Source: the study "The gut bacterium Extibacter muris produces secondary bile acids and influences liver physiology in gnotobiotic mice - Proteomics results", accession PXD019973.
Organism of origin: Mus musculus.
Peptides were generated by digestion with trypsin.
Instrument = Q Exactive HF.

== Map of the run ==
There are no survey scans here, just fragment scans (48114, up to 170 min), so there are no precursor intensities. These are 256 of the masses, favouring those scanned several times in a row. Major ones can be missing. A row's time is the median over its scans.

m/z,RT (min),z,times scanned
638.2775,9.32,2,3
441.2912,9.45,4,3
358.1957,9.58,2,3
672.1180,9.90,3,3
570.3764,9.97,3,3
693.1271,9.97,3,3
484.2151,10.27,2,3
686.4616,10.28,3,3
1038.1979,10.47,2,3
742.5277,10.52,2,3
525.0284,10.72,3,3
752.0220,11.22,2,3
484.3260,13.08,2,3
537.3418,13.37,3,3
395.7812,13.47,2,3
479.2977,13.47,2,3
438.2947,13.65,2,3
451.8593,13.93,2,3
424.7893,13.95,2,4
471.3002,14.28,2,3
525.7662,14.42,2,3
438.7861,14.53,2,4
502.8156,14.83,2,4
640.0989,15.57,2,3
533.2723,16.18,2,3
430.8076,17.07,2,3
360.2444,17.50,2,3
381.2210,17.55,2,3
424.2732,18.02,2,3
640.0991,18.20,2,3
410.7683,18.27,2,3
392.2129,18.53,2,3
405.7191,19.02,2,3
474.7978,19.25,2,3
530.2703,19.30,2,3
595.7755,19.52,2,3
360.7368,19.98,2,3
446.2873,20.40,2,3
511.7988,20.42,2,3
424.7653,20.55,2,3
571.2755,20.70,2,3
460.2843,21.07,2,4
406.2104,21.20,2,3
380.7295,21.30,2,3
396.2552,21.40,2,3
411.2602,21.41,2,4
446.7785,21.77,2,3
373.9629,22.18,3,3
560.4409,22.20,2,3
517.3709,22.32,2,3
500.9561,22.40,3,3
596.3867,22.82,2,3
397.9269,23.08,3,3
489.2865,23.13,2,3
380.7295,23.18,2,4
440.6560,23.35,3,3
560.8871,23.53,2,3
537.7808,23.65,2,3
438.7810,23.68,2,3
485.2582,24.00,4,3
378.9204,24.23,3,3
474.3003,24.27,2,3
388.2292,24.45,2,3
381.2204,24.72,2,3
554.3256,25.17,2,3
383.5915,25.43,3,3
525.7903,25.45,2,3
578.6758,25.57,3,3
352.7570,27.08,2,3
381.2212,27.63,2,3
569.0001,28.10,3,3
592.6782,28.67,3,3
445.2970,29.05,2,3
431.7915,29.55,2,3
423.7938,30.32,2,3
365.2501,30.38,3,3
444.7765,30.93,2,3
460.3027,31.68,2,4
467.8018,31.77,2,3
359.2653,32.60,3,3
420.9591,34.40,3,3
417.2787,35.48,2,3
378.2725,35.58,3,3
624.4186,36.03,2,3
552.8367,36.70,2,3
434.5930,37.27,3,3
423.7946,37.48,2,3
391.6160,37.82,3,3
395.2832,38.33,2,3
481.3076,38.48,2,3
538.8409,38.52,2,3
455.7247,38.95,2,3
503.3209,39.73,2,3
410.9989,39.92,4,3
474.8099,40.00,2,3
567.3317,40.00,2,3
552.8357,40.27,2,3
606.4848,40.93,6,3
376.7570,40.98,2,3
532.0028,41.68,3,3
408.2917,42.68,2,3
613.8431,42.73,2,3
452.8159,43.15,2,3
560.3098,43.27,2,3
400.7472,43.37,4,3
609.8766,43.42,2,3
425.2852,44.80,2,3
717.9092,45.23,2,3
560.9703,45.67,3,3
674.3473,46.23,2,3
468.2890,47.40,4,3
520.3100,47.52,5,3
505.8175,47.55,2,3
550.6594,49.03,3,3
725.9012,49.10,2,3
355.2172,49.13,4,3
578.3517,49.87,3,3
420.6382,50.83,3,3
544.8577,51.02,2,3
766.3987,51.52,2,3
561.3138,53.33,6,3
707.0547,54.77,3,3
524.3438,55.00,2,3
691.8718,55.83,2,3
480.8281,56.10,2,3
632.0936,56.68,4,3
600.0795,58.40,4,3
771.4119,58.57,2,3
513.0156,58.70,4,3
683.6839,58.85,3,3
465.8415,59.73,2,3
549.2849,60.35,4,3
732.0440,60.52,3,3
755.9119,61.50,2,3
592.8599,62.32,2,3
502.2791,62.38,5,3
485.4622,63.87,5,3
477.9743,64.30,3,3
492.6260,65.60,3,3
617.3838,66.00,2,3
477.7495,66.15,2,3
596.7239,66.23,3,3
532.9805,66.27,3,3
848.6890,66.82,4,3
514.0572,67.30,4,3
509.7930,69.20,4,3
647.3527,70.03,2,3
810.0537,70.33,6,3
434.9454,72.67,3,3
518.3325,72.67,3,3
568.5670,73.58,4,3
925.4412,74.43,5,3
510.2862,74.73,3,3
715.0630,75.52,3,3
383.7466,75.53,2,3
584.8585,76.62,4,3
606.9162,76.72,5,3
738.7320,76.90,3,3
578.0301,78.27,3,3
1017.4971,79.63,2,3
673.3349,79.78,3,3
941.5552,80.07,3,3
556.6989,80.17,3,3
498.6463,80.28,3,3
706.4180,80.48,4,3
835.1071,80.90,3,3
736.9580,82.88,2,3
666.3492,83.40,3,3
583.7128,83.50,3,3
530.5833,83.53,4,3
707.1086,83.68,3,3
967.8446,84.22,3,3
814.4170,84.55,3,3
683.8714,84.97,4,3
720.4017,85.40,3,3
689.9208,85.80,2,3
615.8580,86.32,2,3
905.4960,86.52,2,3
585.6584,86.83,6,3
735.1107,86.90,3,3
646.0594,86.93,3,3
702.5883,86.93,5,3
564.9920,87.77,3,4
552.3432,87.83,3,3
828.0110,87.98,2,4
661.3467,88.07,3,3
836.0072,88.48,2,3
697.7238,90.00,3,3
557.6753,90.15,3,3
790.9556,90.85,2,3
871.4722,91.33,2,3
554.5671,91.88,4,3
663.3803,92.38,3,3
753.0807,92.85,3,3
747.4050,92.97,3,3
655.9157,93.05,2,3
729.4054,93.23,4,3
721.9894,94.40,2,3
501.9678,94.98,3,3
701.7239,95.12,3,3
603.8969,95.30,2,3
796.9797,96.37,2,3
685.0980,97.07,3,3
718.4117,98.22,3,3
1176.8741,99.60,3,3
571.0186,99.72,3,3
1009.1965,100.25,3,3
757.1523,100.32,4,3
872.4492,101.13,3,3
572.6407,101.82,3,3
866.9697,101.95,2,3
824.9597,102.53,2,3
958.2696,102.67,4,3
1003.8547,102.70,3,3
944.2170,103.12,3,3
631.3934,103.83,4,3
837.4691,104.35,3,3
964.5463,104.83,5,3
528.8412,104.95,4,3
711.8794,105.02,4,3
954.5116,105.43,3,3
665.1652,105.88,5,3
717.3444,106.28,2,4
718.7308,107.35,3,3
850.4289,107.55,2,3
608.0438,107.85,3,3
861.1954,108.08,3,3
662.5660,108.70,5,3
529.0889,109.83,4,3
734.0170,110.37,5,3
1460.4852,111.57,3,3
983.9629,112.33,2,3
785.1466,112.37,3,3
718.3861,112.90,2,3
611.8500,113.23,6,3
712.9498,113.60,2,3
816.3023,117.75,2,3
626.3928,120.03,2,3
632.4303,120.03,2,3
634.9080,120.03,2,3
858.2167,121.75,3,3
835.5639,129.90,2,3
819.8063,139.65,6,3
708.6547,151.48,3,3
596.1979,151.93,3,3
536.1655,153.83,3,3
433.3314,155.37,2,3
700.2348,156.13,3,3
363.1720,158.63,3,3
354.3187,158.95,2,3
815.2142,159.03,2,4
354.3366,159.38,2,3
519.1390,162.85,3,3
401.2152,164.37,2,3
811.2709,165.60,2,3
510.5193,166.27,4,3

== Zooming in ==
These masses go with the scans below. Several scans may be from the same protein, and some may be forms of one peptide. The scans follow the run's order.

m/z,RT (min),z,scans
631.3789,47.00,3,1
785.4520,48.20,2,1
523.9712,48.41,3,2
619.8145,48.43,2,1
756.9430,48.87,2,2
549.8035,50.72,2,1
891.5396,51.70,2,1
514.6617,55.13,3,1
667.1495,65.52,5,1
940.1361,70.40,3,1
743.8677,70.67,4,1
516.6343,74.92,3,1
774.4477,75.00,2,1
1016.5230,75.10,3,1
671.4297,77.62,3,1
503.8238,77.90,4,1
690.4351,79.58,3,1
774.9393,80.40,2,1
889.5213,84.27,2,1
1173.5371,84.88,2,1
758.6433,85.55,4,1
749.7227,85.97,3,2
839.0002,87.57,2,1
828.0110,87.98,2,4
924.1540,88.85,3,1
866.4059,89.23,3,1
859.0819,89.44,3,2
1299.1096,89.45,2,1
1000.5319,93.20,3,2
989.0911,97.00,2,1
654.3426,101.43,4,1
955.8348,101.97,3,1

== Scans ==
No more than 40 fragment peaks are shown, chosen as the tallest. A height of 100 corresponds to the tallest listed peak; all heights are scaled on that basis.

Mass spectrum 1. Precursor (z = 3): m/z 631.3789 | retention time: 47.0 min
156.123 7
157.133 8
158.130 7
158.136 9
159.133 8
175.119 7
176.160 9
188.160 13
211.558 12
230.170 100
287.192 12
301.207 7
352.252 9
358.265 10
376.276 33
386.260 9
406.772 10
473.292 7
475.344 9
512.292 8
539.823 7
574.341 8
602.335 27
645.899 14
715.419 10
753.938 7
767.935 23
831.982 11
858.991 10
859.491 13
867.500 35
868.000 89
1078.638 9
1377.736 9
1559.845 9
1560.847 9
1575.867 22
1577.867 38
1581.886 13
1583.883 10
Peak identities:
| m/z | ion |
|---|---|
| 376.276 | y1 +K[+229.1629] |
| 1078.638 | y5 |
| 539.823 | y5++ |
| 645.899 | y7++ +IV |
| 753.938 | y9++ +SE |
| 287.192 | b1 +[+229.1629]-G |
| 386.260 | b2 +V |
| 473.292 | b3 +S |
| 602.335 | b4 +E |
| 715.419 | b5 +I |
| 358.265 | a2 |
| 574.341 | a4 |
| 230.170 | cleaved tag |
Candidate: [+229.1629]-GVSEIVHEGK[+229.1629]K[+229.1629] plus a sodium ion in place of a proton (+21.982 Da), site not determined, probability 90%
From: Fatty acid-binding protein, liver (Fabp1, P12710)

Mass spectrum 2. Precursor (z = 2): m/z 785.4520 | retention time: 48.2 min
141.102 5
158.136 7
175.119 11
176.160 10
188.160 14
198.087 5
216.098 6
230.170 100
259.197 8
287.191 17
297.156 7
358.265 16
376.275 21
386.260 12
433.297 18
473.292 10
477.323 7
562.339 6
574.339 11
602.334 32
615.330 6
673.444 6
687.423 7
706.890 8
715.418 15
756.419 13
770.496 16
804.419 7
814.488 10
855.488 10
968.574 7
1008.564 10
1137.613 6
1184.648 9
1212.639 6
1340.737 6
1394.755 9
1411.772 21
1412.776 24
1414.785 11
Relative to scan 1, the neutral mass is about 322.23 Da lighter. Recurring here: scan 1's b1, b2, b3, b4, b5 and y1. Shifted by that mass: that scan's y5 to 756.419 (y4 here).
Peak identities:
| m/z | ion |
|---|---|
| 376.275 | y1 +K[+229.1629] |
| 433.297 | y2 +G |
| 562.339 | y3 +E |
| 756.419 | y4 +H[+57.0215] |
| 855.488 | y5 +V |
| 968.574 | y6 +I |
| 1184.648 | y8 +SE |
| 287.191 | b1 +[+229.1629]-G |
| 386.260 | b2 +V |
| 473.292 | b3 +S |
| 602.334 | b4 +E |
| 715.418 | b5 +I |
| 814.488 | b6 +V |
| 1008.564 | b7 +H[+57.0215] |
| 1137.613 | b8 +E |
| 259.197 | a1 |
| 358.265 | a2 |
| 574.339 | a4 |
| 687.423 | a5 |
| 230.170 | cleaved tag |
Candidate: [+229.1629]-GVSEIVH[+57.0215]EGK[+229.1629], probability 90%
From: Fatty acid-binding protein, liver (Fabp1, P12710)

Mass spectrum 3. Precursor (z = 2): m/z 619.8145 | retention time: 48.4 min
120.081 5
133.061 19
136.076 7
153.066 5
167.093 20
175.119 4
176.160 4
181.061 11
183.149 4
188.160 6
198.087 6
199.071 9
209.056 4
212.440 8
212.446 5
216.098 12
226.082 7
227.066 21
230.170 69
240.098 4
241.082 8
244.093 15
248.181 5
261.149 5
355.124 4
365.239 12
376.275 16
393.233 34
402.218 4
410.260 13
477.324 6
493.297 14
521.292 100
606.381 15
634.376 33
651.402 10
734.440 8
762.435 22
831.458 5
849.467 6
Peak identities:
| m/z | ion |
|---|---|
| 133.061 | y1 +N |
| 393.233 | b1 +[+229.1629]-Y |
| 521.292 | b2 +Q |
| 634.376 | b3 +L |
| 762.435 | b4 +Q |
| 849.467 | b5 +S |
| 244.093 | y2-H2O |
| 831.458 | b5-H2O |
| 365.239 | a1 |
| 493.297 | a2 |
| 606.381 | a3 |
| 734.440 | a4 |
| 198.087 | internal-QS-H2O |
| 216.098 | internal-QS |
| 136.076 | imm. Y |
| 230.170 | cleaved tag |
Candidate: [+229.1629]-YQLQSQEN, probability 99%
From: Fatty acid-binding protein, liver (Fabp1, P12710)

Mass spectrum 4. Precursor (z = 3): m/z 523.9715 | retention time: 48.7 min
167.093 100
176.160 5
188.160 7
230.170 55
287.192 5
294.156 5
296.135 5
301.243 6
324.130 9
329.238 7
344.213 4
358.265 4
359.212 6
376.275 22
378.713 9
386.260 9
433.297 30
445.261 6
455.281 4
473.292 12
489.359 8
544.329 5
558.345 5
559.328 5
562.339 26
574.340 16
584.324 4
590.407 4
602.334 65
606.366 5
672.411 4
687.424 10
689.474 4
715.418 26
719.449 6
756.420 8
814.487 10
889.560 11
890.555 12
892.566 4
Same neutral mass as scan 2, in a different charge state and at about the same time. Recurring here: that scan's b3, b4, b5, b6, y1, y2, y3 and y4.
Peak identities:
| m/z | ion |
|---|---|
| 376.275 | y1 +K[+229.1629] |
| 433.297 | y2 +G |
| 562.339 | y3 +E |
| 756.420 | y4 +H[+57.0215] |
| 378.713 | y4++ |
| 287.192 | b1 +[+229.1629]-G |
| 386.260 | b2 +V |
| 473.292 | b3 +S |
| 602.334 | b4 +E |
| 715.418 | b5 +I |
| 814.487 | b6 +V |
| 544.329 | y3-H2O |
| 455.281 | b3-H2O |
| 584.324 | b4-H2O |
| 358.265 | a2 |
| 574.340 | a4 |
| 687.424 | a5 |
| 294.156 | internal-VH[+57.0215] |
| 296.135 | internal-H[+57.0215]E-CO |
| 324.130 | internal-H[+57.0215]E |
| 230.170 | cleaved tag |
Candidate: [+229.1629]-GVSEIVH[+57.0215]EGK[+229.1629], probability 90%
From: Fatty acid-binding protein, liver (Fabp1, P12710)

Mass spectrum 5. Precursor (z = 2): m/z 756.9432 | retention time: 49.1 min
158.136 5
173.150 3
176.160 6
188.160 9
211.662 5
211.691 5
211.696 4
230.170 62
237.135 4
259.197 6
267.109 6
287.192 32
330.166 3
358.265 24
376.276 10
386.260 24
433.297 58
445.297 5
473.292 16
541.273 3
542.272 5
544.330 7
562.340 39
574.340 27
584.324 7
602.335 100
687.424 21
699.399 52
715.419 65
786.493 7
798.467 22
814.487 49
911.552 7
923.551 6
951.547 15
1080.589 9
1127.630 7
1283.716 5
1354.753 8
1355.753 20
Compared with scan 2, this peptide measures about 57.02 Da lighter. Recurring here: scan 2's b2, b3, b4, b5, b6, y1, y2 and y3. Shifted by that mass: scan 2's b7 to 951.547, b8 to 1080.589, y4 to 699.399, y5 to 798.467, y6 to 911.552.
Peak identities:
| m/z | ion |
|---|---|
| 376.276 | y1 +K[+229.1629] |
| 433.297 | y2 +G |
| 562.340 | y3 +E |
| 699.399 | y4 +H |
| 798.467 | y5 +V |
| 911.552 | y6 +I |
| 1127.630 | y8 +SE |
| 287.192 | b1 +[+229.1629]-G |
| 386.260 | b2 +V |
| 473.292 | b3 +S |
| 602.335 | b4 +E |
| 715.419 | b5 +I |
| 814.487 | b6 +V |
| 951.547 | b7 +H |
| 1080.589 | b8 +E |
| 544.330 | y3-H2O |
| 584.324 | b4-H2O |
| 259.197 | a1 |
| 358.265 | a2 |
| 445.297 | a3 |
| 574.340 | a4 |
| 687.424 | a5 |
| 786.493 | a6 |
| 923.551 | a7 |
| 237.135 | internal-VH |
| 267.109 | internal-HE |
| 330.166 | internal-SEI |
| 230.170 | cleaved tag |
Candidate: [+229.1629]-GVSEIVHEGK[+229.1629], probability 99%
From: Fatty acid-binding protein, liver (Fabp1, P12710)

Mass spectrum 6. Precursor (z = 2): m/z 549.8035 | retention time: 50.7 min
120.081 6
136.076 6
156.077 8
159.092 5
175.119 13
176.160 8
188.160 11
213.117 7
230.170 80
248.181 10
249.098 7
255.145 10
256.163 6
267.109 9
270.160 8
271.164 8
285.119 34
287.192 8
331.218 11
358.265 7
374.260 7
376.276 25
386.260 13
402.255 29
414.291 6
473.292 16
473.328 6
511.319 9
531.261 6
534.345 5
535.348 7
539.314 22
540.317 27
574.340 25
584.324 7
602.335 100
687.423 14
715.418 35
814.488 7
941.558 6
Against scan 5, the neutral mass is about 414.28 Da lighter. Recurring here: scan 5's b1, b2, b3, b4, b5 and b6. Shifted by that mass: scan 5's y4 to 285.119 (y2 here).
Peak identities:
| m/z | ion |
|---|---|
| 285.119 | y2 +HE |
| 287.192 | b1 +[+229.1629]-G |
| 386.260 | b2 +V |
| 473.292 | b3 +S |
| 602.335 | b4 +E |
| 715.418 | b5 +I |
| 814.488 | b6 +V |
| 267.109 | y2-H2O |
| 584.324 | b4-H2O |
| 358.265 | a2 |
| 574.340 | a4 |
| 687.423 | a5 |
| 230.170 | cleaved tag |
Candidate: [+229.1629]-GVSEIVHE, probability 99%
From: Fatty acid-binding protein, liver (Fabp1, P12710)

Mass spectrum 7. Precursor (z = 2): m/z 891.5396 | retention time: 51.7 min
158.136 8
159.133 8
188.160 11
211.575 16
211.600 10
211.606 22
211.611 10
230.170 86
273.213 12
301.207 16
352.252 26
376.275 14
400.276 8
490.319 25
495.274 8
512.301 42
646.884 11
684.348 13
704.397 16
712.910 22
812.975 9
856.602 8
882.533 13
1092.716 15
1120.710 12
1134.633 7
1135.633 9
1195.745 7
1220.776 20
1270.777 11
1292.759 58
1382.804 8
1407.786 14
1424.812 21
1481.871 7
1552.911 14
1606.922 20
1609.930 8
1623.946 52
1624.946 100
Peak identities:
| m/z | ion |
|---|---|
| 376.275 | y1 +K[+229.1629] |
| 490.319 | y2 +N |
| 684.348 | y4 +GD[+21.9819] |
| 1382.804 | y8 |
| 1481.871 | y9 +V |
| 301.207 | b1 +[+229.1629]-A |
| 400.276 | b2 +V |
| 856.602 | b4 +VK[+229.1629] |
| 1292.759 | b8 |
| 646.884 | b8++ |
| 273.213 | a1 |
| 882.533 | parent-H2O++ |
| 230.170 | cleaved tag |
Candidate: [+229.1629]-AVVK[+229.1629]LEGDNK[+229.1629] plus a sodium ion in place of a proton (+21.982 Da), site not determined, probability 90%
From: Fatty acid-binding protein, liver (Fabp1, P12710)

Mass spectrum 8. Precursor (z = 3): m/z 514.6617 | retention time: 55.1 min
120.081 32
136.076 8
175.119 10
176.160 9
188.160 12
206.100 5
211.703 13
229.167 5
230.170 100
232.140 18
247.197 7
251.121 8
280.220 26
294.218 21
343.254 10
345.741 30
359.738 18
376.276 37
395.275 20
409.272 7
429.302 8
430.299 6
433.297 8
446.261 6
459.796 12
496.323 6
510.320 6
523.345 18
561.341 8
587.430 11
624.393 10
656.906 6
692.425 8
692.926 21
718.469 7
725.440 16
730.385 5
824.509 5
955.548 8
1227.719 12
Peak identities:
| m/z | ion |
|---|---|
| 376.276 | y1 +K[+229.1629] |
| 523.345 | y2 +F |
| 624.393 | y3 +T |
| 725.440 | y4 +T |
| 824.509 | y5 +V |
| 955.548 | y6 +M |
| 587.430 | b1 +[+229.1629]-K[+229.1629] |
| 294.218 | b1++ |
| 718.469 | b2 +M |
| 359.738 | b2++ |
| 409.272 | b3++ +V |
| 459.796 | b4++ +T |
| 510.320 | b5++ +T |
| 120.081 | imm. F |
| 230.170 | cleaved tag |
Candidate: [+229.1629]-K[+229.1629]MVTTFK[+229.1629], probability 99%
From: Fatty acid-binding protein, liver (Fabp1, P12710)

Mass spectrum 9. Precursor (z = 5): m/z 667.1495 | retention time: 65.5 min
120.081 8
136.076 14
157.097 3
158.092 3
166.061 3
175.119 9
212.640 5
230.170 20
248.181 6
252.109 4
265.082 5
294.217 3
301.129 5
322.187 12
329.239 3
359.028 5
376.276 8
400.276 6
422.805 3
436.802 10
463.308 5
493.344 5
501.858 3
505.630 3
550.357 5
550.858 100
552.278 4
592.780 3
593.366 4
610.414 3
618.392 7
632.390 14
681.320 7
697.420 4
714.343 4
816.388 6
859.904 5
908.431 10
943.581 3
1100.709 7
Peak identities:
| m/z | ion |
|---|---|
| 175.119 | y1 +R |
| 322.187 | y2 +F |
| 552.278 | y4 +TE |
| 681.320 | y5 +E |
| 714.343 | y9++ |
| 816.388 | y11++ +GF |
| 859.904 | y12++ +S |
| 908.431 | y13++ +P |
| 294.217 | b1++ +[+229.1629]-K[+229.1629] |
| 436.802 | b4++ +LTA |
| 493.344 | b5++ +L |
| 1100.709 | b6 +D |
| 550.858 | b6++ |
| 632.390 | b7++ +Y |
| 505.630 | b9+++ +HN |
| 158.092 | y1-NH3 |
| 252.109 | internal-HN |
| 301.129 | internal-YH |
| 120.081 | imm. F |
| 136.076 | imm. Y |
| 230.170 | cleaved tag |
Candidate: [+229.1629]-K[+229.1629]LTALDYHNPSGFNC[+57.0215]K[+229.1629]DETEFR isolated at M+2, probability 90%; alternatively [+229.1629]-K[+229.1629]LTALDYHN[+0.9840]PSGFNC[+57.0215]K[+229.1629]DETEFR isolated at M+1, probability 10%
Either deamidation, or the instrument picked a heavier isotope.
From: RNA transcription, translation and transport factor protein (RTRAF, Q9CQE8)

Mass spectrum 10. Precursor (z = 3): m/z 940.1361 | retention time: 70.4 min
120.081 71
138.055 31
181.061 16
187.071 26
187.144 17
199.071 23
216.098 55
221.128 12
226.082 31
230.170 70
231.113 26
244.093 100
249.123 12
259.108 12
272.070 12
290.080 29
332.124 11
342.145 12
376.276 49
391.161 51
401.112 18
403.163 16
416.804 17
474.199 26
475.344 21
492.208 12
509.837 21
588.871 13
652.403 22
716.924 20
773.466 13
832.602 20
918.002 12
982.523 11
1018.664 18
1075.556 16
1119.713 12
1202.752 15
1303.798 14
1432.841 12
Peak identities:
| m/z | ion |
|---|---|
| 376.276 | y1 +K[+229.1629] |
| 475.344 | y2 +V |
| 832.602 | y3 +K[+229.1629] |
| 416.804 | y3++ |
| 1018.664 | y5 +GE |
| 509.837 | y5++ |
| 1119.713 | y6 +T |
| 244.093 | b2 +NE |
| 391.161 | b3 +F |
| 492.208 | b4 +T |
| 1202.752 | y7-CH4SO |
| 1303.798 | y8-CH4SO |
| 1432.841 | y9-CH4SO |
| 226.082 | b2-H2O |
| 474.199 | b4-H2O |
| 216.098 | a2 |
| 187.071 | internal-GE |
| 221.128 | internal-FT-CO |
| 231.113 | internal-FT-H2O |
| 249.123 | internal-FT |
| 272.070 | internal-EC[+57.0215]-H2O |
| 290.080 | internal-EC[+57.0215] |
| 403.163 | internal-C[+57.0215]EL |
| 120.081 | imm. F |
| 230.170 | cleaved tag |
Candidate: NEFTLGEEC[+57.0215]ELETM[+15.9949]TGEK[+229.1629]VK[+229.1629], probability 90%
From: Fatty acid-binding protein, liver (Fabp1, P12710)

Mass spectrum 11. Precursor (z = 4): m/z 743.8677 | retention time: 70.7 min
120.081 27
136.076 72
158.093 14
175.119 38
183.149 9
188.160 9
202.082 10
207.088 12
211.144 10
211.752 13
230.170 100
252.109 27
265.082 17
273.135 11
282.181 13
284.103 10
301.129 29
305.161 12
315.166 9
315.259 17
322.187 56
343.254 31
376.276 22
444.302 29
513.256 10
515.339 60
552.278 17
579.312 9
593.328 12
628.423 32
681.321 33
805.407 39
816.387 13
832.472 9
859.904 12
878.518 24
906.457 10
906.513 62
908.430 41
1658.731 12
Peak identities:
| m/z | ion |
|---|---|
| 175.119 | y1 +R |
| 322.187 | y2 +F |
| 552.278 | y4 +TE |
| 681.321 | y5 +E |
| 816.387 | y11++ |
| 859.904 | y12++ +S |
| 908.430 | y13++ +P |
| 343.254 | b1 +[+229.1629]-L |
| 444.302 | b2 +T |
| 515.339 | b3 +A |
| 628.423 | b4 +L |
| 906.513 | b6 +DY |
| 579.312 | b8++ +HN |
| 158.093 | y1-NH3 |
| 305.161 | y2-NH3 |
| 315.259 | a1 |
| 878.518 | a6 |
| 252.109 | internal-HN |
| 273.135 | internal-YH-CO |
| 301.129 | internal-YH |
| 120.081 | imm. F |
| 136.076 | imm. Y |
| 230.170 | cleaved tag |
Candidate: [+229.1629]-LTALDYHNPSGFNC[+57.0215]K[+229.1629]DETEFR, probability 99%
From: RNA transcription, translation and transport factor protein (RTRAF, Q9CQE8)

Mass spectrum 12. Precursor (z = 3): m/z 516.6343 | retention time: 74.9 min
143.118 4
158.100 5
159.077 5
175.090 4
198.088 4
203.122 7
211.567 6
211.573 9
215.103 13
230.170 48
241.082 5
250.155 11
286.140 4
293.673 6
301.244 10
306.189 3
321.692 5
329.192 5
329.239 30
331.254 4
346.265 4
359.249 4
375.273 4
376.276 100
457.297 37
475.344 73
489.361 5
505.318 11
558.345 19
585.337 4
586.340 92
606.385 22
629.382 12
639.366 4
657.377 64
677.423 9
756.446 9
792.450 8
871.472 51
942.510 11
Peak identities:
| m/z | ion |
|---|---|
| 376.276 | y1 +K[+229.1629] |
| 475.344 | y2 +V |
| 606.385 | y3 +M |
| 677.423 | y4 +A |
| 792.450 | y5 +D |
| 329.239 | b1 +[+229.1629]-V |
| 457.297 | b2 +Q |
| 586.340 | b3 +E |
| 657.377 | b4 +A |
| 756.446 | b5 +V |
| 871.472 | b6 +D |
| 942.510 | b7 +A |
| 359.249 | y1-NH3 |
| 639.366 | b4-H2O |
| 301.244 | a1 |
| 558.345 | a3 |
| 629.382 | a4 |
| 215.103 | internal-VD |
| 286.140 | internal-AVD |
| 230.170 | cleaved tag |
Candidate: [+229.1629]-VQEAVDAMVK[+229.1629], probability 99%
From: Protein FAM136A (Fam136a, Q9CR98)

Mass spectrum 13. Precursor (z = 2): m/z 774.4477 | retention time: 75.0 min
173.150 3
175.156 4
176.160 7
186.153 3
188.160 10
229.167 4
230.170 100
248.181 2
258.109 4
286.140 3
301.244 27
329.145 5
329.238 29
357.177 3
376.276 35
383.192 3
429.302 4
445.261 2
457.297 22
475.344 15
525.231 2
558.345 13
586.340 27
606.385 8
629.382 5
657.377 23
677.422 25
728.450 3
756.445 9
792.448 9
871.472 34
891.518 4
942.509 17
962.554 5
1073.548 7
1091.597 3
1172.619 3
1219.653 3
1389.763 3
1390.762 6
Same neutral mass as scan 12, in a different charge state and at about the same time. The peaks in common include that scan's b5, b6, b7, y1, y2, y3, y4 and y5.
Peak identities:
| m/z | ion |
|---|---|
| 376.276 | y1 +K[+229.1629] |
| 475.344 | y2 +V |
| 606.385 | y3 +M |
| 677.422 | y4 +A |
| 792.448 | y5 +D |
| 891.518 | y6 +V |
| 962.554 | y7 +A |
| 1091.597 | y8 +E |
| 1219.653 | y9 +Q |
| 329.238 | b1 +[+229.1629]-V |
| 457.297 | b2 +Q |
| 586.340 | b3 +E |
| 657.377 | b4 +A |
| 756.445 | b5 +V |
| 871.472 | b6 +D |
| 942.509 | b7 +A |
| 1073.548 | b8 +M |
| 1172.619 | b9 +V |
| 301.244 | a1 |
| 429.302 | a2 |
| 558.345 | a3 |
| 629.382 | a4 |
| 728.450 | a5 |
| 258.109 | internal-QE |
| 286.140 | internal-AVD |
| 329.145 | internal-QEA |
| 357.177 | internal-AVDA |
| 230.170 | cleaved tag |
Candidate: [+229.1629]-VQEAVDAMVK[+229.1629], probability 99%
From: Protein FAM136A (Fam136a, Q9CR98)

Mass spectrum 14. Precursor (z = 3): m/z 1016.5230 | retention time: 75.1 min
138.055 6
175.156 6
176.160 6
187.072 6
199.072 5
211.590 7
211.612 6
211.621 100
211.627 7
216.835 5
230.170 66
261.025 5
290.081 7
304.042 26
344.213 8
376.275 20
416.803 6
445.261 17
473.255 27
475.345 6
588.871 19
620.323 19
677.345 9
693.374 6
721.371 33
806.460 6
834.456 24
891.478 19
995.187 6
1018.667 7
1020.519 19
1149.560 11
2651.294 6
Compared with scan 10, this peptide measures about 229.16 Da heavier. The peaks in common include scan 10's y1, y2, y3++ and y5. Moved by the same mass: scan 10's b2 to 473.255, b3 to 620.323, b4 to 721.371.
Peak identities:
| m/z | ion |
|---|---|
| 376.275 | y1 +K[+229.1629] |
| 475.345 | y2 +V |
| 416.803 | y3++ +K[+229.1629] |
| 1018.667 | y5 +GE |
| 344.213 | b1 +[+229.1629]-N |
| 473.255 | b2 +E |
| 620.323 | b3 +F |
| 721.371 | b4 +T |
| 834.456 | b5 +L |
| 891.478 | b6 +G |
| 1020.519 | b7 +E |
| 1149.560 | b8 +E |
| 445.261 | a2 |
| 693.374 | a4 |
| 806.460 | a5 |
| 995.187 | parent-CH4SO+++ |
| 187.072 | internal-GE |
| 290.081 | internal-EC[+57.0215] |
| 230.170 | cleaved tag |
Candidate: [+229.1629]-NEFTLGEEC[+57.0215]ELETM[+15.9949]TGEK[+229.1629]VK[+229.1629], probability 99%
From: Fatty acid-binding protein, liver (Fabp1, P12710)

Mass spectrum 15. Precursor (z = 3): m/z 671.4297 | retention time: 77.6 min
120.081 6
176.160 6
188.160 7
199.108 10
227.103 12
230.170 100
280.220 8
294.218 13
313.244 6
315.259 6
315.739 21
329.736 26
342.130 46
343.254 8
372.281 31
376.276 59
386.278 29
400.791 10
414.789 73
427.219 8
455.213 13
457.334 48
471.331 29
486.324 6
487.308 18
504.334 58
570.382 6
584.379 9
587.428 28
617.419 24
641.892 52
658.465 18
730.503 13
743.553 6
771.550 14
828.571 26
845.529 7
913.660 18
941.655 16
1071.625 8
Peak identities:
| m/z | ion |
|---|---|
| 376.276 | y1 +K[+229.1629] |
| 504.334 | y2 +Q |
| 617.419 | y3 +I |
| 730.503 | y4 +L |
| 845.529 | y5 +D |
| 1071.625 | y7 +PE |
| 587.428 | b1 +[+229.1629]-K[+229.1629] |
| 294.218 | b1++ |
| 658.465 | b2 +A |
| 329.736 | b2++ |
| 771.550 | b3 +I |
| 386.278 | b3++ |
| 828.571 | b4 +G |
| 414.789 | b4++ |
| 941.655 | b5 +L |
| 471.331 | b5++ |
| 584.379 | b7++ +PE |
| 641.892 | b8++ +D |
| 486.324 | y2-H2O |
| 487.308 | y2-NH3 |
| 743.553 | a3 |
| 913.660 | a5 |
| 199.108 | internal-PE-CO |
| 227.103 | internal-PE |
| 342.130 | internal-PED |
| 455.213 | internal-LPED |
| 230.170 | cleaved tag |
Candidate: [+229.1629]-K[+229.1629]AIGLPEDLIQK[+229.1629], probability 99%
From: Fatty acid-binding protein, liver (Fabp1, P12710)

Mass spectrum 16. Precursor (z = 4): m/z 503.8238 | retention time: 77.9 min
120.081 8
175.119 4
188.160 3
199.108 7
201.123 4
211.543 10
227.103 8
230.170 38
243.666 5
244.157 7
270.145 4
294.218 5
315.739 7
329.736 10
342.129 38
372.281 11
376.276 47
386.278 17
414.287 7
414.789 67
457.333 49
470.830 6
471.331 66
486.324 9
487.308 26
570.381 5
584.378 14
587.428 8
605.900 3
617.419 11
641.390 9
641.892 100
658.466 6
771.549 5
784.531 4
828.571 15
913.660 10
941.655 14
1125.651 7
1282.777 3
The same neutral mass as scan 15, in a different charge state and at about the same time. Recurring here: that scan's b4, b4++, b5, b5++, b7++, b8++, y1 and y3.
Peak identities:
| m/z | ion |
|---|---|
| 376.276 | y1 +K[+229.1629] |
| 617.419 | y3 +IQ |
| 587.428 | b1 +[+229.1629]-K[+229.1629] |
| 294.218 | b1++ |
| 658.466 | b2 +A |
| 329.736 | b2++ |
| 771.549 | b3 +I |
| 386.278 | b3++ |
| 828.571 | b4 +G |
| 414.789 | b4++ |
| 941.655 | b5 +L |
| 471.331 | b5++ |
| 584.378 | b7++ +PE |
| 1282.777 | b8 +D |
| 641.892 | b8++ |
| 486.324 | y2-H2O |
| 487.308 | y2-NH3 |
| 244.157 | y2-NH3++ |
| 913.660 | a5 |
| 199.108 | internal-PE-CO |
| 227.103 | internal-PE |
| 342.129 | internal-PED |
| 230.170 | cleaved tag |
Candidate: [+229.1629]-K[+229.1629]AIGLPEDLIQK[+229.1629], probability 99%
From: Fatty acid-binding protein, liver (Fabp1, P12710)

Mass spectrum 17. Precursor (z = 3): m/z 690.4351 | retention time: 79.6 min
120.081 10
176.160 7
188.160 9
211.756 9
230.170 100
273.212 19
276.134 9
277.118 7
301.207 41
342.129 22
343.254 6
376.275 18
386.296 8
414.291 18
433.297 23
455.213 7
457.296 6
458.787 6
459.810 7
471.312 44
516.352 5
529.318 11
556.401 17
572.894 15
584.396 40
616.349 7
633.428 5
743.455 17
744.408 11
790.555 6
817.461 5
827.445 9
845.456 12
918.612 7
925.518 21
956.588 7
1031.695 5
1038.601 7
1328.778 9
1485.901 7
Peak identities:
| m/z | ion |
|---|---|
| 376.275 | y1 +K[+229.1629] |
| 433.297 | y2 +G |
| 790.555 | y3 +K[+229.1629] |
| 918.612 | y4 +Q |
| 459.810 | y4++ |
| 1031.695 | y5 +I |
| 516.352 | y5++ |
| 572.894 | y6++ +L |
| 1485.901 | y9 +PED |
| 743.455 | y9++ |
| 301.207 | b1 +[+229.1629]-A |
| 414.291 | b2 +I |
| 471.312 | b3 +G |
| 584.396 | b4 +L |
| 925.518 | b7 +PED |
| 1038.601 | b8 +L |
| 273.212 | a1 |
| 386.296 | a2 |
| 556.401 | a4 |
| 342.129 | internal-PED |
| 455.213 | internal-LPED |
| 230.170 | cleaved tag |
Candidate: [+229.1629]-AIGLPEDLIQK[+229.1629]GK[+229.1629], probability 99%
From: Fatty acid-binding protein, liver (Fabp1, P12710)

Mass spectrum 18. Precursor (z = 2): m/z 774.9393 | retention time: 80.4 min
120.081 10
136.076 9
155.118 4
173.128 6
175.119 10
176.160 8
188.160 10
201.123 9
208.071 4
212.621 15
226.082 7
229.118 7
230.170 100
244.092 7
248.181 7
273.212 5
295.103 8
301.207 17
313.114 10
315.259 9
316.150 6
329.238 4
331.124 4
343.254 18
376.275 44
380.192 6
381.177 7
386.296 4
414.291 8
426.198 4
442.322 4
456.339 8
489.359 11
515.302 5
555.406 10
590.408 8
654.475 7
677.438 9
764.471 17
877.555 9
Peak identities:
| m/z | ion |
|---|---|
| 376.275 | y1 +K[+229.1629] |
| 489.359 | y2 +I |
| 590.408 | y3 +T |
| 677.438 | y4 +S |
| 764.471 | y5 +S |
| 877.555 | y6 +L |
| 244.092 | b2 +EN |
| 331.124 | b3 +S |
| 226.082 | b2-H2O |
| 313.114 | b3-H2O |
| 426.198 | b4-H2O |
| 316.150 | internal-SID |
| 230.170 | cleaved tag |
Candidate: ENSIDILSSTIK[+229.1629], probability 99%
From: CXXC motif containing zinc binding protein (Czib, Q8BHG2)

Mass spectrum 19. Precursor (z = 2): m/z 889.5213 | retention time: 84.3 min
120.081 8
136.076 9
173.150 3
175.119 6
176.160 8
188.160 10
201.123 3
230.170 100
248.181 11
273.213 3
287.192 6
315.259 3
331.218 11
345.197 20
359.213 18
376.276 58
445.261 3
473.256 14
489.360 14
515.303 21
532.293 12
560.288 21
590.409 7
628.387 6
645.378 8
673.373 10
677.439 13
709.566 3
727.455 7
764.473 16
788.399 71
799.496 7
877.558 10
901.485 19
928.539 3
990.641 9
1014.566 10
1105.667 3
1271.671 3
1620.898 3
Against scan 18, this peptide measures about 229.16 Da heavier. The peaks in common include scan 18's y1, y2, y3, y4, y5 and y6. Shifted by that mass: that scan's b2 to 473.256, b3 to 560.288.
Peak identities:
| m/z | ion |
|---|---|
| 376.276 | y1 +K[+229.1629] |
| 489.360 | y2 +I |
| 590.409 | y3 +T |
| 677.439 | y4 +S |
| 764.473 | y5 +S |
| 877.558 | y6 +L |
| 990.641 | y7 +I |
| 1105.667 | y8 +D |
| 359.213 | b1 +[+229.1629]-E |
| 473.256 | b2 +N |
| 560.288 | b3 +S |
| 673.373 | b4 +I |
| 788.399 | b5 +D |
| 901.485 | b6 +I |
| 1014.566 | b7 +L |
| 1271.671 | b10-H2O |
| 331.218 | a1 |
| 445.261 | a2 |
| 532.293 | a3 |
| 645.378 | a4 |
| 201.123 | internal-SI |
| 230.170 | cleaved tag |
Candidate: [+229.1629]-ENSIDILSSTIK[+229.1629], probability 99%
From: CXXC motif containing zinc binding protein (Czib, Q8BHG2)

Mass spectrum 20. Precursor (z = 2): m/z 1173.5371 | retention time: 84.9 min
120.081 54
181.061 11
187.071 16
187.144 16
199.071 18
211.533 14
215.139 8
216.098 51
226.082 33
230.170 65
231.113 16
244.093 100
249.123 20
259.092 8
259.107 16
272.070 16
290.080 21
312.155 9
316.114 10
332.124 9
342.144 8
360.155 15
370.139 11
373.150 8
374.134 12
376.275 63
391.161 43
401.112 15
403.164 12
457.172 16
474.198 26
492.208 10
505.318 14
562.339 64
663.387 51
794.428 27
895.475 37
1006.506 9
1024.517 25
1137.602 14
Compared with scan 10, the neutral mass is about 472.33 Da lighter. Shared peaks include that scan's b2, b3, b4 and y1.
Peak identities:
| m/z | ion |
|---|---|
| 376.275 | y1 +K[+229.1629] |
| 505.318 | y2 +E |
| 562.339 | y3 +G |
| 663.387 | y4 +T |
| 794.428 | y5 +M |
| 895.475 | y6 +T |
| 1024.517 | y7 +E |
| 1137.602 | y8 +L |
| 244.093 | b2 +NE |
| 391.161 | b3 +F |
| 492.208 | b4 +T |
| 1006.506 | y7-H2O |
| 226.082 | b2-H2O |
| 373.150 | b3-H2O |
| 374.134 | b3-NH3 |
| 474.198 | b4-H2O |
| 216.098 | a2 |
| 187.071 | internal-GE |
| 187.144 | internal-TL-CO |
| 215.139 | internal-TL |
| 231.113 | internal-FT-H2O |
| 249.123 | internal-FT |
| 259.092 | internal-EE |
| 272.070 | internal-EC[+57.0215]-H2O |
| 290.080 | internal-EC[+57.0215] |
| 316.114 | internal-GEE |
| 403.164 | internal-C[+57.0215]EL |
| 120.081 | imm. F |
| 230.170 | cleaved tag |
Candidate: NEFTLGEEC[+57.0215]ELETMTGEK[+229.1629], probability 99%
From: Fatty acid-binding protein, liver (Fabp1, P12710)

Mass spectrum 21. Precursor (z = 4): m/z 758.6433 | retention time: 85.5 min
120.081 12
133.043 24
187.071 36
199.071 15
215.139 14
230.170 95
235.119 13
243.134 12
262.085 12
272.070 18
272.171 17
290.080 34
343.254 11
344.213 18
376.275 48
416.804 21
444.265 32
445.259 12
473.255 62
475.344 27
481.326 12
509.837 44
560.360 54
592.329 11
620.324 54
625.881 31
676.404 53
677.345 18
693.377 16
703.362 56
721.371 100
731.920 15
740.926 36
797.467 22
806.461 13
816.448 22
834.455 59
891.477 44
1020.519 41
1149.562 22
Against scan 14, the neutral mass is about 16.00 Da lighter. Recurring here: scan 14's b4, b5, b6, b7, b8, y1, y2 and y3++.
Peak identities:
| m/z | ion |
|---|---|
| 376.275 | y1 +K[+229.1629] |
| 475.344 | y2 +V |
| 416.804 | y3++ +K[+229.1629] |
| 481.326 | y4++ +E |
| 509.837 | y5++ +G |
| 560.360 | y6++ +T |
| 625.881 | y7++ +M |
| 676.404 | y8++ +T |
| 740.926 | y9++ +E |
| 797.467 | y10++ +L |
| 344.213 | b1 +[+229.1629]-N |
| 473.255 | b2 +E |
| 620.324 | b3 +F |
| 721.371 | b4 +T |
| 834.455 | b5 +L |
| 891.477 | b6 +G |
| 1020.519 | b7 +E |
| 1149.562 | b8 +E |
| 731.920 | y9-H2O++ |
| 703.362 | b4-H2O |
| 816.448 | b5-H2O |
| 445.259 | a2 |
| 592.329 | a3 |
| 693.377 | a4 |
| 806.461 | a5 |
| 187.071 | internal-GE |
| 215.139 | internal-TL |
| 243.134 | internal-EL |
| 262.085 | internal-EC[+57.0215]-CO |
| 272.070 | internal-EC[+57.0215]-H2O |
| 290.080 | internal-EC[+57.0215] |
| 120.081 | imm. F |
| 133.043 | imm. C(cam) |
| 230.170 | cleaved tag |
Candidate: [+229.1629]-NEFTLGEEC[+57.0215]ELETMTGEK[+229.1629]VK[+229.1629], probability 99%
From: Fatty acid-binding protein, liver (Fabp1, P12710)

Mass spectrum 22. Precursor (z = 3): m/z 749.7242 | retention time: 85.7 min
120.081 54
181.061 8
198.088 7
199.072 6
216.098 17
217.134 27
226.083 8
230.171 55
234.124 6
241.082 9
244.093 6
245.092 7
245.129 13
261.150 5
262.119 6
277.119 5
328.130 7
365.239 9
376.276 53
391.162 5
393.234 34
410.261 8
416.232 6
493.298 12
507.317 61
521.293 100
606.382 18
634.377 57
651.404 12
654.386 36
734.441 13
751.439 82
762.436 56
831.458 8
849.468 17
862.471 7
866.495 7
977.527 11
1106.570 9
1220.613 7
Relative to scan 3, this peptide measures about 1008.54 Da heavier. Recurring here: scan 3's b1, b2, b3, b4 and b5.
Peak identities:
| m/z | ion |
|---|---|
| 376.276 | y1 +K[+229.1629] |
| 507.317 | y2 +M |
| 654.386 | y3 +F |
| 751.439 | y4 +P |
| 393.234 | b1 +[+229.1629]-Y |
| 521.293 | b2 +Q |
| 634.377 | b3 +L |
| 762.436 | b4 +Q |
| 849.468 | b5 +S |
| 977.527 | b6 +Q |
| 1106.570 | b7 +E |
| 1220.613 | b8 +N |
| 862.471 | y5-H2O |
| 831.458 | b5-H2O |
| 365.239 | a1 |
| 493.298 | a2 |
| 606.382 | a3 |
| 734.441 | a4 |
| 198.088 | internal-QS-H2O |
| 216.098 | internal-QS |
| 217.134 | internal-PF-CO |
| 226.083 | internal-EN-H2O |
| 234.124 | internal-NF-CO |
| 244.093 | internal-EN |
| 245.129 | internal-PF |
| 262.119 | internal-NF |
| 277.119 | internal-FE |
| 391.162 | internal-ENF |
| 120.081 | imm. F |
| 230.171 | cleaved tag |
Candidate: [+229.1629]-YQLQSQENFEPFMK[+229.1629], probability 99%
From: Fatty acid-binding protein, liver (Fabp1, P12710)

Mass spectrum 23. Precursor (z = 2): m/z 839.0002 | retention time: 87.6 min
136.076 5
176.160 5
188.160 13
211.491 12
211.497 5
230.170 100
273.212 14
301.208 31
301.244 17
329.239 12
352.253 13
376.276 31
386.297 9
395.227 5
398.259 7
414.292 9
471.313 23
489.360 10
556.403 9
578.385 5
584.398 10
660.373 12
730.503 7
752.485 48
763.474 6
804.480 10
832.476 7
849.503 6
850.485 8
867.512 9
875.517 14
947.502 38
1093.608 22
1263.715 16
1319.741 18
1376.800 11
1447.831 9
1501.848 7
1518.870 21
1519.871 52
Against scan 17, this peptide measures about 392.30 Da lighter. Shared peaks include scan 17's b1, b2, b3, b4 and y1. Shifted by that mass: scan 17's y9 to 1093.608 (y7 here).
Peak identities:
| m/z | ion |
|---|---|
| 376.276 | y1 +K[+229.1629] |
| 730.503 | y4 +LIQ |
| 1093.608 | y7 +PE[+21.9819]D |
| 1263.715 | y9 +GL |
| 1376.800 | y10 +I |
| 301.208 | b1 +[+229.1629]-A |
| 414.292 | b2 +I |
| 471.313 | b3 +G |
| 584.398 | b4 +L |
| 832.476 | b6 +PE[+21.9819] |
| 947.502 | b7 +D |
| 273.212 | a1 |
| 386.297 | a2 |
| 556.403 | a4 |
| 804.480 | a6 |
| 230.170 | cleaved tag |
Candidate: [+229.1629]-AIGLPEDLIQK[+229.1629] + a sodium ion in place of a proton (+21.982 Da) (site open), probability 90%
From: Fatty acid-binding protein, liver (Fabp1, P12710)

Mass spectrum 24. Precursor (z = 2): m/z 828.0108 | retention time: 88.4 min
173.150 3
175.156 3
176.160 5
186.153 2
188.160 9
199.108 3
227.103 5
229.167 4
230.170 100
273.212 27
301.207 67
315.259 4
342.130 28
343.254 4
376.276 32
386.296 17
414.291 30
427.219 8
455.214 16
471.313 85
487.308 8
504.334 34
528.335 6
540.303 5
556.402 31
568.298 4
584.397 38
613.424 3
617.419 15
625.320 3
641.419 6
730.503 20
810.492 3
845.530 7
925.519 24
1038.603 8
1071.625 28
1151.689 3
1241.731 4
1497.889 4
Against scan 23, the neutral mass is about 21.98 Da lighter. The peaks in common include that scan's b1, b2, b3, b4, y1 and y4. Shifted by that mass: that scan's b6 to 810.492, b7 to 925.519, y7 to 1071.625, y9 to 1241.731.
Peak identities:
| m/z | ion |
|---|---|
| 376.276 | y1 +K[+229.1629] |
| 504.334 | y2 +Q |
| 617.419 | y3 +I |
| 730.503 | y4 +L |
| 845.530 | y5 +D |
| 1071.625 | y7 +PE |
| 1241.731 | y9 +GL |
| 301.207 | b1 +[+229.1629]-A |
| 414.291 | b2 +I |
| 471.313 | b3 +G |
| 584.397 | b4 +L |
| 810.492 | b6 +PE |
| 925.519 | b7 +D |
| 1038.603 | b8 +L |
| 1151.689 | b9 +I |
| 487.308 | y2-NH3 |
| 273.212 | a1 |
| 386.296 | a2 |
| 556.402 | a4 |
| 199.108 | internal-PE-CO |
| 227.103 | internal-PE |
| 342.130 | internal-PED |
| 455.214 | internal-LPED |
| 568.298 | internal-PEDLI |
| 230.170 | cleaved tag |
Candidate: [+229.1629]-AIGLPEDLIQK[+229.1629], probability 99%
From: Fatty acid-binding protein, liver (Fabp1, P12710)

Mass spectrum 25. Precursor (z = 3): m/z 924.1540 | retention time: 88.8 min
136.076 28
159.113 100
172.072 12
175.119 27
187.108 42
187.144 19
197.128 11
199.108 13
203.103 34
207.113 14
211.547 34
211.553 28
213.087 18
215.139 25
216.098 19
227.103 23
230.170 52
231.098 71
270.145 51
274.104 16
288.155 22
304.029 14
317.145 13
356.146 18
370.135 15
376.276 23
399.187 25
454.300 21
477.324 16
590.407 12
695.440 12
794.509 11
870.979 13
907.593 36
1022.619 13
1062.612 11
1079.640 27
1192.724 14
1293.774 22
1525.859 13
Peak identities:
| m/z | ion |
|---|---|
| 175.119 | y1 +R |
| 695.440 | y3 +YK[+229.1629] |
| 794.509 | y4 +V |
| 907.593 | y5 +I |
| 454.300 | y5++ |
| 1022.619 | y6 +D |
| 1079.640 | y7 +G |
| 1192.724 | y8 +L |
| 1293.774 | y9 +T |
| 1525.859 | y11 +TM |
| 870.979 | y13++ +TN |
| 187.108 | b2 +SV |
| 288.155 | b3 +T |
| 1062.612 | y7-NH3 |
| 270.145 | b3-H2O |
| 399.187 | b4-H2O |
| 159.113 | a2 |
| 172.072 | internal-NG |
| 187.144 | internal-TI-CO |
| 197.128 | internal-TI-H2O |
| 203.103 | internal-TE-CO |
| 213.087 | internal-TE-H2O |
| 215.139 | internal-TI |
| 216.098 | internal-TN |
| 231.098 | internal-TE |
| 274.104 | internal-GDT |
| 317.145 | internal-TNT |
| 136.076 | imm. Y |
| 230.170 | cleaved tag |
Candidate: SVTELNGDTITNTMTLGDIVYK[+229.1629]R, probability 99%
From: Fatty acid-binding protein, liver (Fabp1, P12710)

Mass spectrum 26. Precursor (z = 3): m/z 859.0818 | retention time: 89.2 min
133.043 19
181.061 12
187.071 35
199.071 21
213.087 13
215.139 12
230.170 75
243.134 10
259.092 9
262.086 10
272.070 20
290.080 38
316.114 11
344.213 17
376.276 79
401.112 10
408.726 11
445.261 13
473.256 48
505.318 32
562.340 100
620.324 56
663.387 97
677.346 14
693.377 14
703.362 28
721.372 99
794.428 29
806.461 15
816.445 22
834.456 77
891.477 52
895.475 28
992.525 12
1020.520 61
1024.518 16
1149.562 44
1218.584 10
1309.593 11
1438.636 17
Relative to scan 20, the neutral mass is about 229.16 Da heavier. The peaks in common include scan 20's y1, y2, y3, y4, y5, y6 and y7. Shifted by that mass: that scan's b2 to 473.256, b3 to 620.324, b4 to 721.372.
Peak identities:
| m/z | ion |
|---|---|
| 376.276 | y1 +K[+229.1629] |
| 505.318 | y2 +E |
| 562.340 | y3 +G |
| 663.387 | y4 +T |
| 794.428 | y5 +M |
| 895.475 | y6 +T |
| 1024.518 | y7 +E |
| 344.213 | b1 +[+229.1629]-N |
| 473.256 | b2 +E |
| 620.324 | b3 +F |
| 721.372 | b4 +T |
| 834.456 | b5 +L |
| 891.477 | b6 +G |
| 1020.520 | b7 +E |
| 1149.562 | b8 +E |
| 1309.593 | b9 +C[+57.0215] |
| 1438.636 | b10 +E |
| 703.362 | b4-H2O |
| 816.445 | b5-H2O |
| 445.261 | a2 |
| 693.377 | a4 |
| 806.461 | a5 |
| 992.525 | a7 |
| 187.071 | internal-GE |
| 215.139 | internal-TL |
| 243.134 | internal-EL |
| 259.092 | internal-EE |
| 262.086 | internal-EC[+57.0215]-CO |
| 272.070 | internal-EC[+57.0215]-H2O |
| 290.080 | internal-EC[+57.0215] |
| 316.114 | internal-GEE |
| 133.043 | imm. C(cam) |
| 230.170 | cleaved tag |
Candidate: [+229.1629]-NEFTLGEEC[+57.0215]ELETMTGEK[+229.1629], probability 99%
From: Fatty acid-binding protein, liver (Fabp1, P12710)

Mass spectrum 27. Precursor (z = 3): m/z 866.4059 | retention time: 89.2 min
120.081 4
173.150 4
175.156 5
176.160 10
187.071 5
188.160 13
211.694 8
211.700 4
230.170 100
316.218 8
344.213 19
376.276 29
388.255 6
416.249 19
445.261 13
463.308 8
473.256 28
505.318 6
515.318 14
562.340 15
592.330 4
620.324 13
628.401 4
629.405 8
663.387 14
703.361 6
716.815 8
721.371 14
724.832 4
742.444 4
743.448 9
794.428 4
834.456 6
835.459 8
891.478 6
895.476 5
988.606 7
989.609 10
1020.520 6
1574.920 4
Compared with scan 26, the neutral mass is about 21.97 Da heavier. Recurring here: scan 26's b6, b7, y1, y2, y3, y4, y5 and y6.
Peak identities:
| m/z | ion |
|---|---|
| 376.276 | y1 +K[+229.1629] |
| 505.318 | y2 +E |
| 562.340 | y3 +G |
| 663.387 | y4 +T |
| 794.428 | y5 +M |
| 895.476 | y6 +T |
| 724.832 | y10++ |
| 344.213 | b1 +[+229.1629]-N |
| 473.256 | b2 +E |
| 620.324 | b3 +F |
| 721.371 | b4 +T |
| 834.456 | b5 +L |
| 891.478 | b6 +G |
| 1020.520 | b7 +E |
| 703.361 | b4-H2O |
| 316.218 | a1 |
| 445.261 | a2 |
| 592.330 | a3 |
| 187.071 | internal-GE |
| 120.081 | imm. F |
| 230.170 | cleaved tag |
Candidate: [+229.1629]-NEFTLGEEC[+57.0215]ELETMTGEK[+229.1629] with a sodium ion in place of a proton (+21.982 Da); the site is not settled, probability 90%
From: Fatty acid-binding protein, liver (Fabp1, P12710)

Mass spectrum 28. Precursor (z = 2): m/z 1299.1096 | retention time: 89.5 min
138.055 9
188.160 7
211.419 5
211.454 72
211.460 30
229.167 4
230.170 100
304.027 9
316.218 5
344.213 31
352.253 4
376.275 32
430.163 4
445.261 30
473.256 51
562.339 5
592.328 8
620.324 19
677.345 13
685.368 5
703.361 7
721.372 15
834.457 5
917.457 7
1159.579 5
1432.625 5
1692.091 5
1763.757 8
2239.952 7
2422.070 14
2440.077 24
The same neutral mass as scan 27, in a different charge state and at about the same time. A modification may sit on another residue here, which would move the fragments between the two sites. Recurring here: that scan's b1, b2, b3, b4, b5 and y1.
Peak identities:
| m/z | ion |
|---|---|
| 376.275 | y1 +K[+229.1629] |
| 685.368 | y4 +TGE[+21.9819] |
| 917.457 | y6 +TM |
| 1159.579 | y8 +LE |
| 1763.757 | y13 |
| 344.213 | b1 +[+229.1629]-N |
| 473.256 | b2 +E |
| 620.324 | b3 +F |
| 721.372 | b4 +T |
| 834.457 | b5 +L |
| 703.361 | b4-H2O |
| 316.218 | a1 |
| 445.261 | a2 |
| 592.328 | a3 |
| 230.170 | cleaved tag |
Candidate: [+229.1629]-NEFTLGEEC[+57.0215]ELETMTGEK[+229.1629] plus a sodium ion in place of a proton (+21.982 Da), site not determined, probability 90%
From: Fatty acid-binding protein, liver (Fabp1, P12710)

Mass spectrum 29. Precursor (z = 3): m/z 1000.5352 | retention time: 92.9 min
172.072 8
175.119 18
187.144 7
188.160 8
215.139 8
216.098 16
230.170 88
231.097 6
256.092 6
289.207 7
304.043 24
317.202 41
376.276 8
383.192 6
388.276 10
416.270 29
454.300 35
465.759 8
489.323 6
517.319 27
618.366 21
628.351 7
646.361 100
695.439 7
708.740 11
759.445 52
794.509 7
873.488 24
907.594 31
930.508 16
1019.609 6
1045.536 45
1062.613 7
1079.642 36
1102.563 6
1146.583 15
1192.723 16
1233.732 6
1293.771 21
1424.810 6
Against scan 25, this peptide measures about 229.14 Da heavier. The peaks in common include that scan's y1, y3, y4, y5, y5++, y7, y8 and y9.
Peak identities:
| m/z | ion |
|---|---|
| 175.119 | y1 +R |
| 695.439 | y3 +YK[+229.1629] |
| 794.509 | y4 +V |
| 907.594 | y5 +I |
| 454.300 | y5++ |
| 1079.642 | y7 +GD |
| 1192.723 | y8 +L |
| 1293.771 | y9 +T |
| 1424.810 | y10 +M |
| 317.202 | b1 +[+229.1629]-S |
| 416.270 | b2 +V |
| 517.319 | b3 +T |
| 646.361 | b4 +E |
| 759.445 | b5 +L |
| 873.488 | b6 +N |
| 930.508 | b7 +G |
| 1045.536 | b8 +D |
| 1146.583 | b9 +T |
| 1062.613 | y7-NH3 |
| 628.351 | b4-H2O |
| 289.207 | a1 |
| 388.276 | a2 |
| 489.323 | a3 |
| 618.366 | a4 |
| 172.072 | internal-NG |
| 187.144 | internal-TI-CO |
| 215.139 | internal-TI |
| 216.098 | internal-TN |
| 231.097 | internal-TE |
| 230.170 | cleaved tag |
Candidate: [+229.1629]-SVTELNGDTITNTMTLGDIVYK[+229.1629]R, probability 90%
From: Fatty acid-binding protein, liver (Fabp1, P12710)

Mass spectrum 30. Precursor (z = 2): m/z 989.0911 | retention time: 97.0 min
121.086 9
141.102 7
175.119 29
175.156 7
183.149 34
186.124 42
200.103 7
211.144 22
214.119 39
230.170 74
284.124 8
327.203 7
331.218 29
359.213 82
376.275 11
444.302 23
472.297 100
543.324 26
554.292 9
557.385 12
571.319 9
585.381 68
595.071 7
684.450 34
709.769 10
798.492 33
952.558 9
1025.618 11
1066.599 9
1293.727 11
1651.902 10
Peak identities:
| m/z | ion |
|---|---|
| 175.119 | y1 +R |
| 543.324 | y5 |
| 952.558 | y9 |
| 1066.599 | y10 +N |
| 1293.727 | y12 +NL |
| 359.213 | b1 +[+229.1629]-E |
| 472.297 | b2 +L |
| 585.381 | b3 +L |
| 684.450 | b4 +V |
| 798.492 | b5 +N |
| 1025.618 | b7 +LN |
| 331.218 | a1 |
| 444.302 | a2 |
| 557.385 | a3 |
| 183.149 | internal-PI-CO |
| 186.124 | internal-VN-CO |
| 200.103 | internal-AQ |
| 211.144 | internal-PI |
| 214.119 | internal-VN |
| 327.203 | internal-LVN |
| 230.170 | cleaved tag |
Candidate: [+229.1629]-ELLVNLNPIAQPLASR, probability 99%
From: H/ACA ribonucleoprotein complex subunit 2 (Nhp2, Q9CRB2)

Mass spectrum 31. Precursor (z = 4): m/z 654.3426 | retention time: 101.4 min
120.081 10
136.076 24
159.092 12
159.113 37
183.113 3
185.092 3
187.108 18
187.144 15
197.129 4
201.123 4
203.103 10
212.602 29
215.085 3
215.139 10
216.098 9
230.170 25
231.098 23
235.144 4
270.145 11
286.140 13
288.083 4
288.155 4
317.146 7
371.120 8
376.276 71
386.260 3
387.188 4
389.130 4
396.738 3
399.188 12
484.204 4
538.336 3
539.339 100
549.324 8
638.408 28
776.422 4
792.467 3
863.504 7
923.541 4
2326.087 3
Against scan 25, this peptide measures about 156.10 Da lighter. Shared peaks include that scan's b2 and b3. Shifted by that mass: scan 25's y3 to 539.339 (y2 here), y4 to 638.408 (y3 here), y7 to 923.541 (y6 here).
Peak identities:
| m/z | ion |
|---|---|
| 376.276 | y1 +K[+229.1629] |
| 539.339 | y2 +Y |
| 638.408 | y3 +V |
| 923.541 | y6 +GDI |
| 187.108 | b2 +SV |
| 288.155 | b3 +T |
| 270.145 | b3-H2O |
| 399.188 | b4-H2O |
| 159.113 | a2 |
| 183.113 | internal-VT-H2O |
| 187.144 | internal-TI-CO |
| 197.129 | internal-TI-H2O |
| 201.123 | internal-VT |
| 203.103 | internal-TE-CO |
| 215.139 | internal-TI |
| 216.098 | internal-TN |
| 231.098 | internal-TE |
| 286.140 | internal-LGD |
| 317.146 | internal-TNT |
| 387.188 | internal-GDTI |
| 136.076 | imm. Y |
| 230.170 | cleaved tag |
Candidate: SVTELNGDTITNTMTLGDIVYK[+229.1629], probability 90%
From: Fatty acid-binding protein, liver (Fabp1, P12710)

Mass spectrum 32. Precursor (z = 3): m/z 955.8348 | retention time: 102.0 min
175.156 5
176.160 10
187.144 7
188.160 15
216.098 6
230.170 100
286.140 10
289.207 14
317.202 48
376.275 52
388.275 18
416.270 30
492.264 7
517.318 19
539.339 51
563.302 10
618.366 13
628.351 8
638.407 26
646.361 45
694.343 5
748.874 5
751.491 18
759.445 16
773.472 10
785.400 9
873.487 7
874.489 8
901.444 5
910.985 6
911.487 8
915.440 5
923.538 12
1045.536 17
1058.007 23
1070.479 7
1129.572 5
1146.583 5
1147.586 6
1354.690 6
Compared with scan 31, this peptide measures about 251.14 Da heavier. Recurring here: that scan's y1, y2 and y3.
Peak identities:
| m/z | ion |
|---|---|
| 376.275 | y1 +K[+229.1629] |
| 539.339 | y2 +Y |
| 638.407 | y3 +V |
| 751.491 | y4 +I |
| 910.985 | y14++ |
| 317.202 | b1 +[+229.1629]-S |
| 416.270 | b2 +V |
| 517.318 | b3 +T |
| 646.361 | b4 +E |
| 759.445 | b5 +L |
| 873.487 | b6 +N |
| 1045.536 | b8 +GD |
| 1146.583 | b9 +T |
| 628.351 | b4-H2O |
| 289.207 | a1 |
| 388.275 | a2 |
| 618.366 | a4 |
| 216.098 | internal-TN |
| 230.170 | cleaved tag |
| 874.489 | b6 iso1 |
| 911.487 | y14++ iso1 |
| 1147.586 | b9 iso1 |
Candidate: [+229.1629]-SVTELNGDTITNTMTLGDIVYK[+229.1629] with a sodium ion in place of a proton (+21.982 Da); the site is not settled, probability 90%
From: Fatty acid-binding protein, liver (Fabp1, P12710)

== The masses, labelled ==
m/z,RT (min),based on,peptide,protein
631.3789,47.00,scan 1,[+229.1629]-GVSEIVHEGK[+229.1629]K[+229.1629] with a sodium ion in place of a proton (+21.982 Da) (unlocalised),Fabp1
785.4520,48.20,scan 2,[+229.1629]-GVSEIVH[+57.0215]EGK[+229.1629],Fabp1
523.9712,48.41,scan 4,[+229.1629]-GVSEIVH[+57.0215]EGK[+229.1629],Fabp1
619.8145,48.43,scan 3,[+229.1629]-YQLQSQEN,Fabp1
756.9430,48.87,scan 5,[+229.1629]-GVSEIVHEGK[+229.1629],Fabp1
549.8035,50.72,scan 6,[+229.1629]-GVSEIVHE,Fabp1
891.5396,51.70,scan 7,"[+229.1629]-AVVK[+229.1629]LEGDNK[+229.1629] plus a sodium ion in place of a proton (+21.982 Da), site not determined",Fabp1
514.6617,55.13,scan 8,[+229.1629]-K[+229.1629]MVTTFK[+229.1629],Fabp1
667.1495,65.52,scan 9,[+229.1629]-K[+229.1629]LTALDYHNPSGFNC[+57.0215]K[+229.1629]DETEFR isolated at M+2,RTRAF
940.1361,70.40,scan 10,NEFTLGEEC[+57.0215]ELETM[+15.9949]TGEK[+229.1629]VK[+229.1629],Fabp1
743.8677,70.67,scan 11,[+229.1629]-LTALDYHNPSGFNC[+57.0215]K[+229.1629]DETEFR,RTRAF
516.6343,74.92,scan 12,[+229.1629]-VQEAVDAMVK[+229.1629],Fam136a
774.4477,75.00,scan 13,[+229.1629]-VQEAVDAMVK[+229.1629],Fam136a
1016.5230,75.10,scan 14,[+229.1629]-NEFTLGEEC[+57.0215]ELETM[+15.9949]TGEK[+229.1629]VK[+229.1629],Fabp1
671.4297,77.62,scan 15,[+229.1629]-K[+229.1629]AIGLPEDLIQK[+229.1629],Fabp1
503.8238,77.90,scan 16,[+229.1629]-K[+229.1629]AIGLPEDLIQK[+229.1629],Fabp1
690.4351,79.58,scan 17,[+229.1629]-AIGLPEDLIQK[+229.1629]GK[+229.1629],Fabp1
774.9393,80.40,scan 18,ENSIDILSSTIK[+229.1629],Czib
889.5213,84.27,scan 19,[+229.1629]-ENSIDILSSTIK[+229.1629],Czib
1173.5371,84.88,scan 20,NEFTLGEEC[+57.0215]ELETMTGEK[+229.1629],Fabp1
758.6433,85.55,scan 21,[+229.1629]-NEFTLGEEC[+57.0215]ELETMTGEK[+229.1629]VK[+229.1629],Fabp1
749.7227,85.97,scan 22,[+229.1629]-YQLQSQENFEPFMK[+229.1629],Fabp1
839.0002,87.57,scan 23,"[+229.1629]-AIGLPEDLIQK[+229.1629], carrying a sodium ion in place of a proton (+21.982 Da) at an undetermined site",Fabp1
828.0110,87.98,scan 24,[+229.1629]-AIGLPEDLIQK[+229.1629],Fabp1
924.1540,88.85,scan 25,SVTELNGDTITNTMTLGDIVYK[+229.1629]R,Fabp1
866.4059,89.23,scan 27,"[+229.1629]-NEFTLGEEC[+57.0215]ELETMTGEK[+229.1629] and a sodium ion in place of a proton (+21.982 Da), position not fixed by the fragments",Fabp1
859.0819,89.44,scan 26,[+229.1629]-NEFTLGEEC[+57.0215]ELETMTGEK[+229.1629],Fabp1
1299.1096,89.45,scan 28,[+229.1629]-NEFTLGEEC[+57.0215]ELETMTGEK[+229.1629] with a sodium ion in place of a proton (+21.982 Da) (unlocalised),Fabp1
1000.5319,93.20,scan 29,[+229.1629]-SVTELNGDTITNTMTLGDIVYK[+229.1629]R,Fabp1
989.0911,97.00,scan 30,[+229.1629]-ELLVNLNPIAQPLASR,Nhp2
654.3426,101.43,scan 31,SVTELNGDTITNTMTLGDIVYK[+229.1629],Fabp1
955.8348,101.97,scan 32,[+229.1629]-SVTELNGDTITNTMTLGDIVYK[+229.1629] with a sodium ion in place of a proton (+21.982 Da); the site is not settled,Fabp1

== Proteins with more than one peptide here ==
- Scans 1, 2, 3, 4, 5, 6, 7, 8, 10, 14, 15, 16, 17, 20, 21, 22, 23, 24, 25, 26, 27, 28, 29, 31 and 32: 14 peptides of Fatty acid-binding protein, liver (Fabp1, P12710). These scans cover residues 7-33, 37-47, 61-96 and 100-122 of its 127 residues.
- Scans 9 and 11: 2 peptides of RNA transcription, translation and transport factor protein (RTRAF, Q9CQE8). These scans cover residues 5-26 of its 244 residues.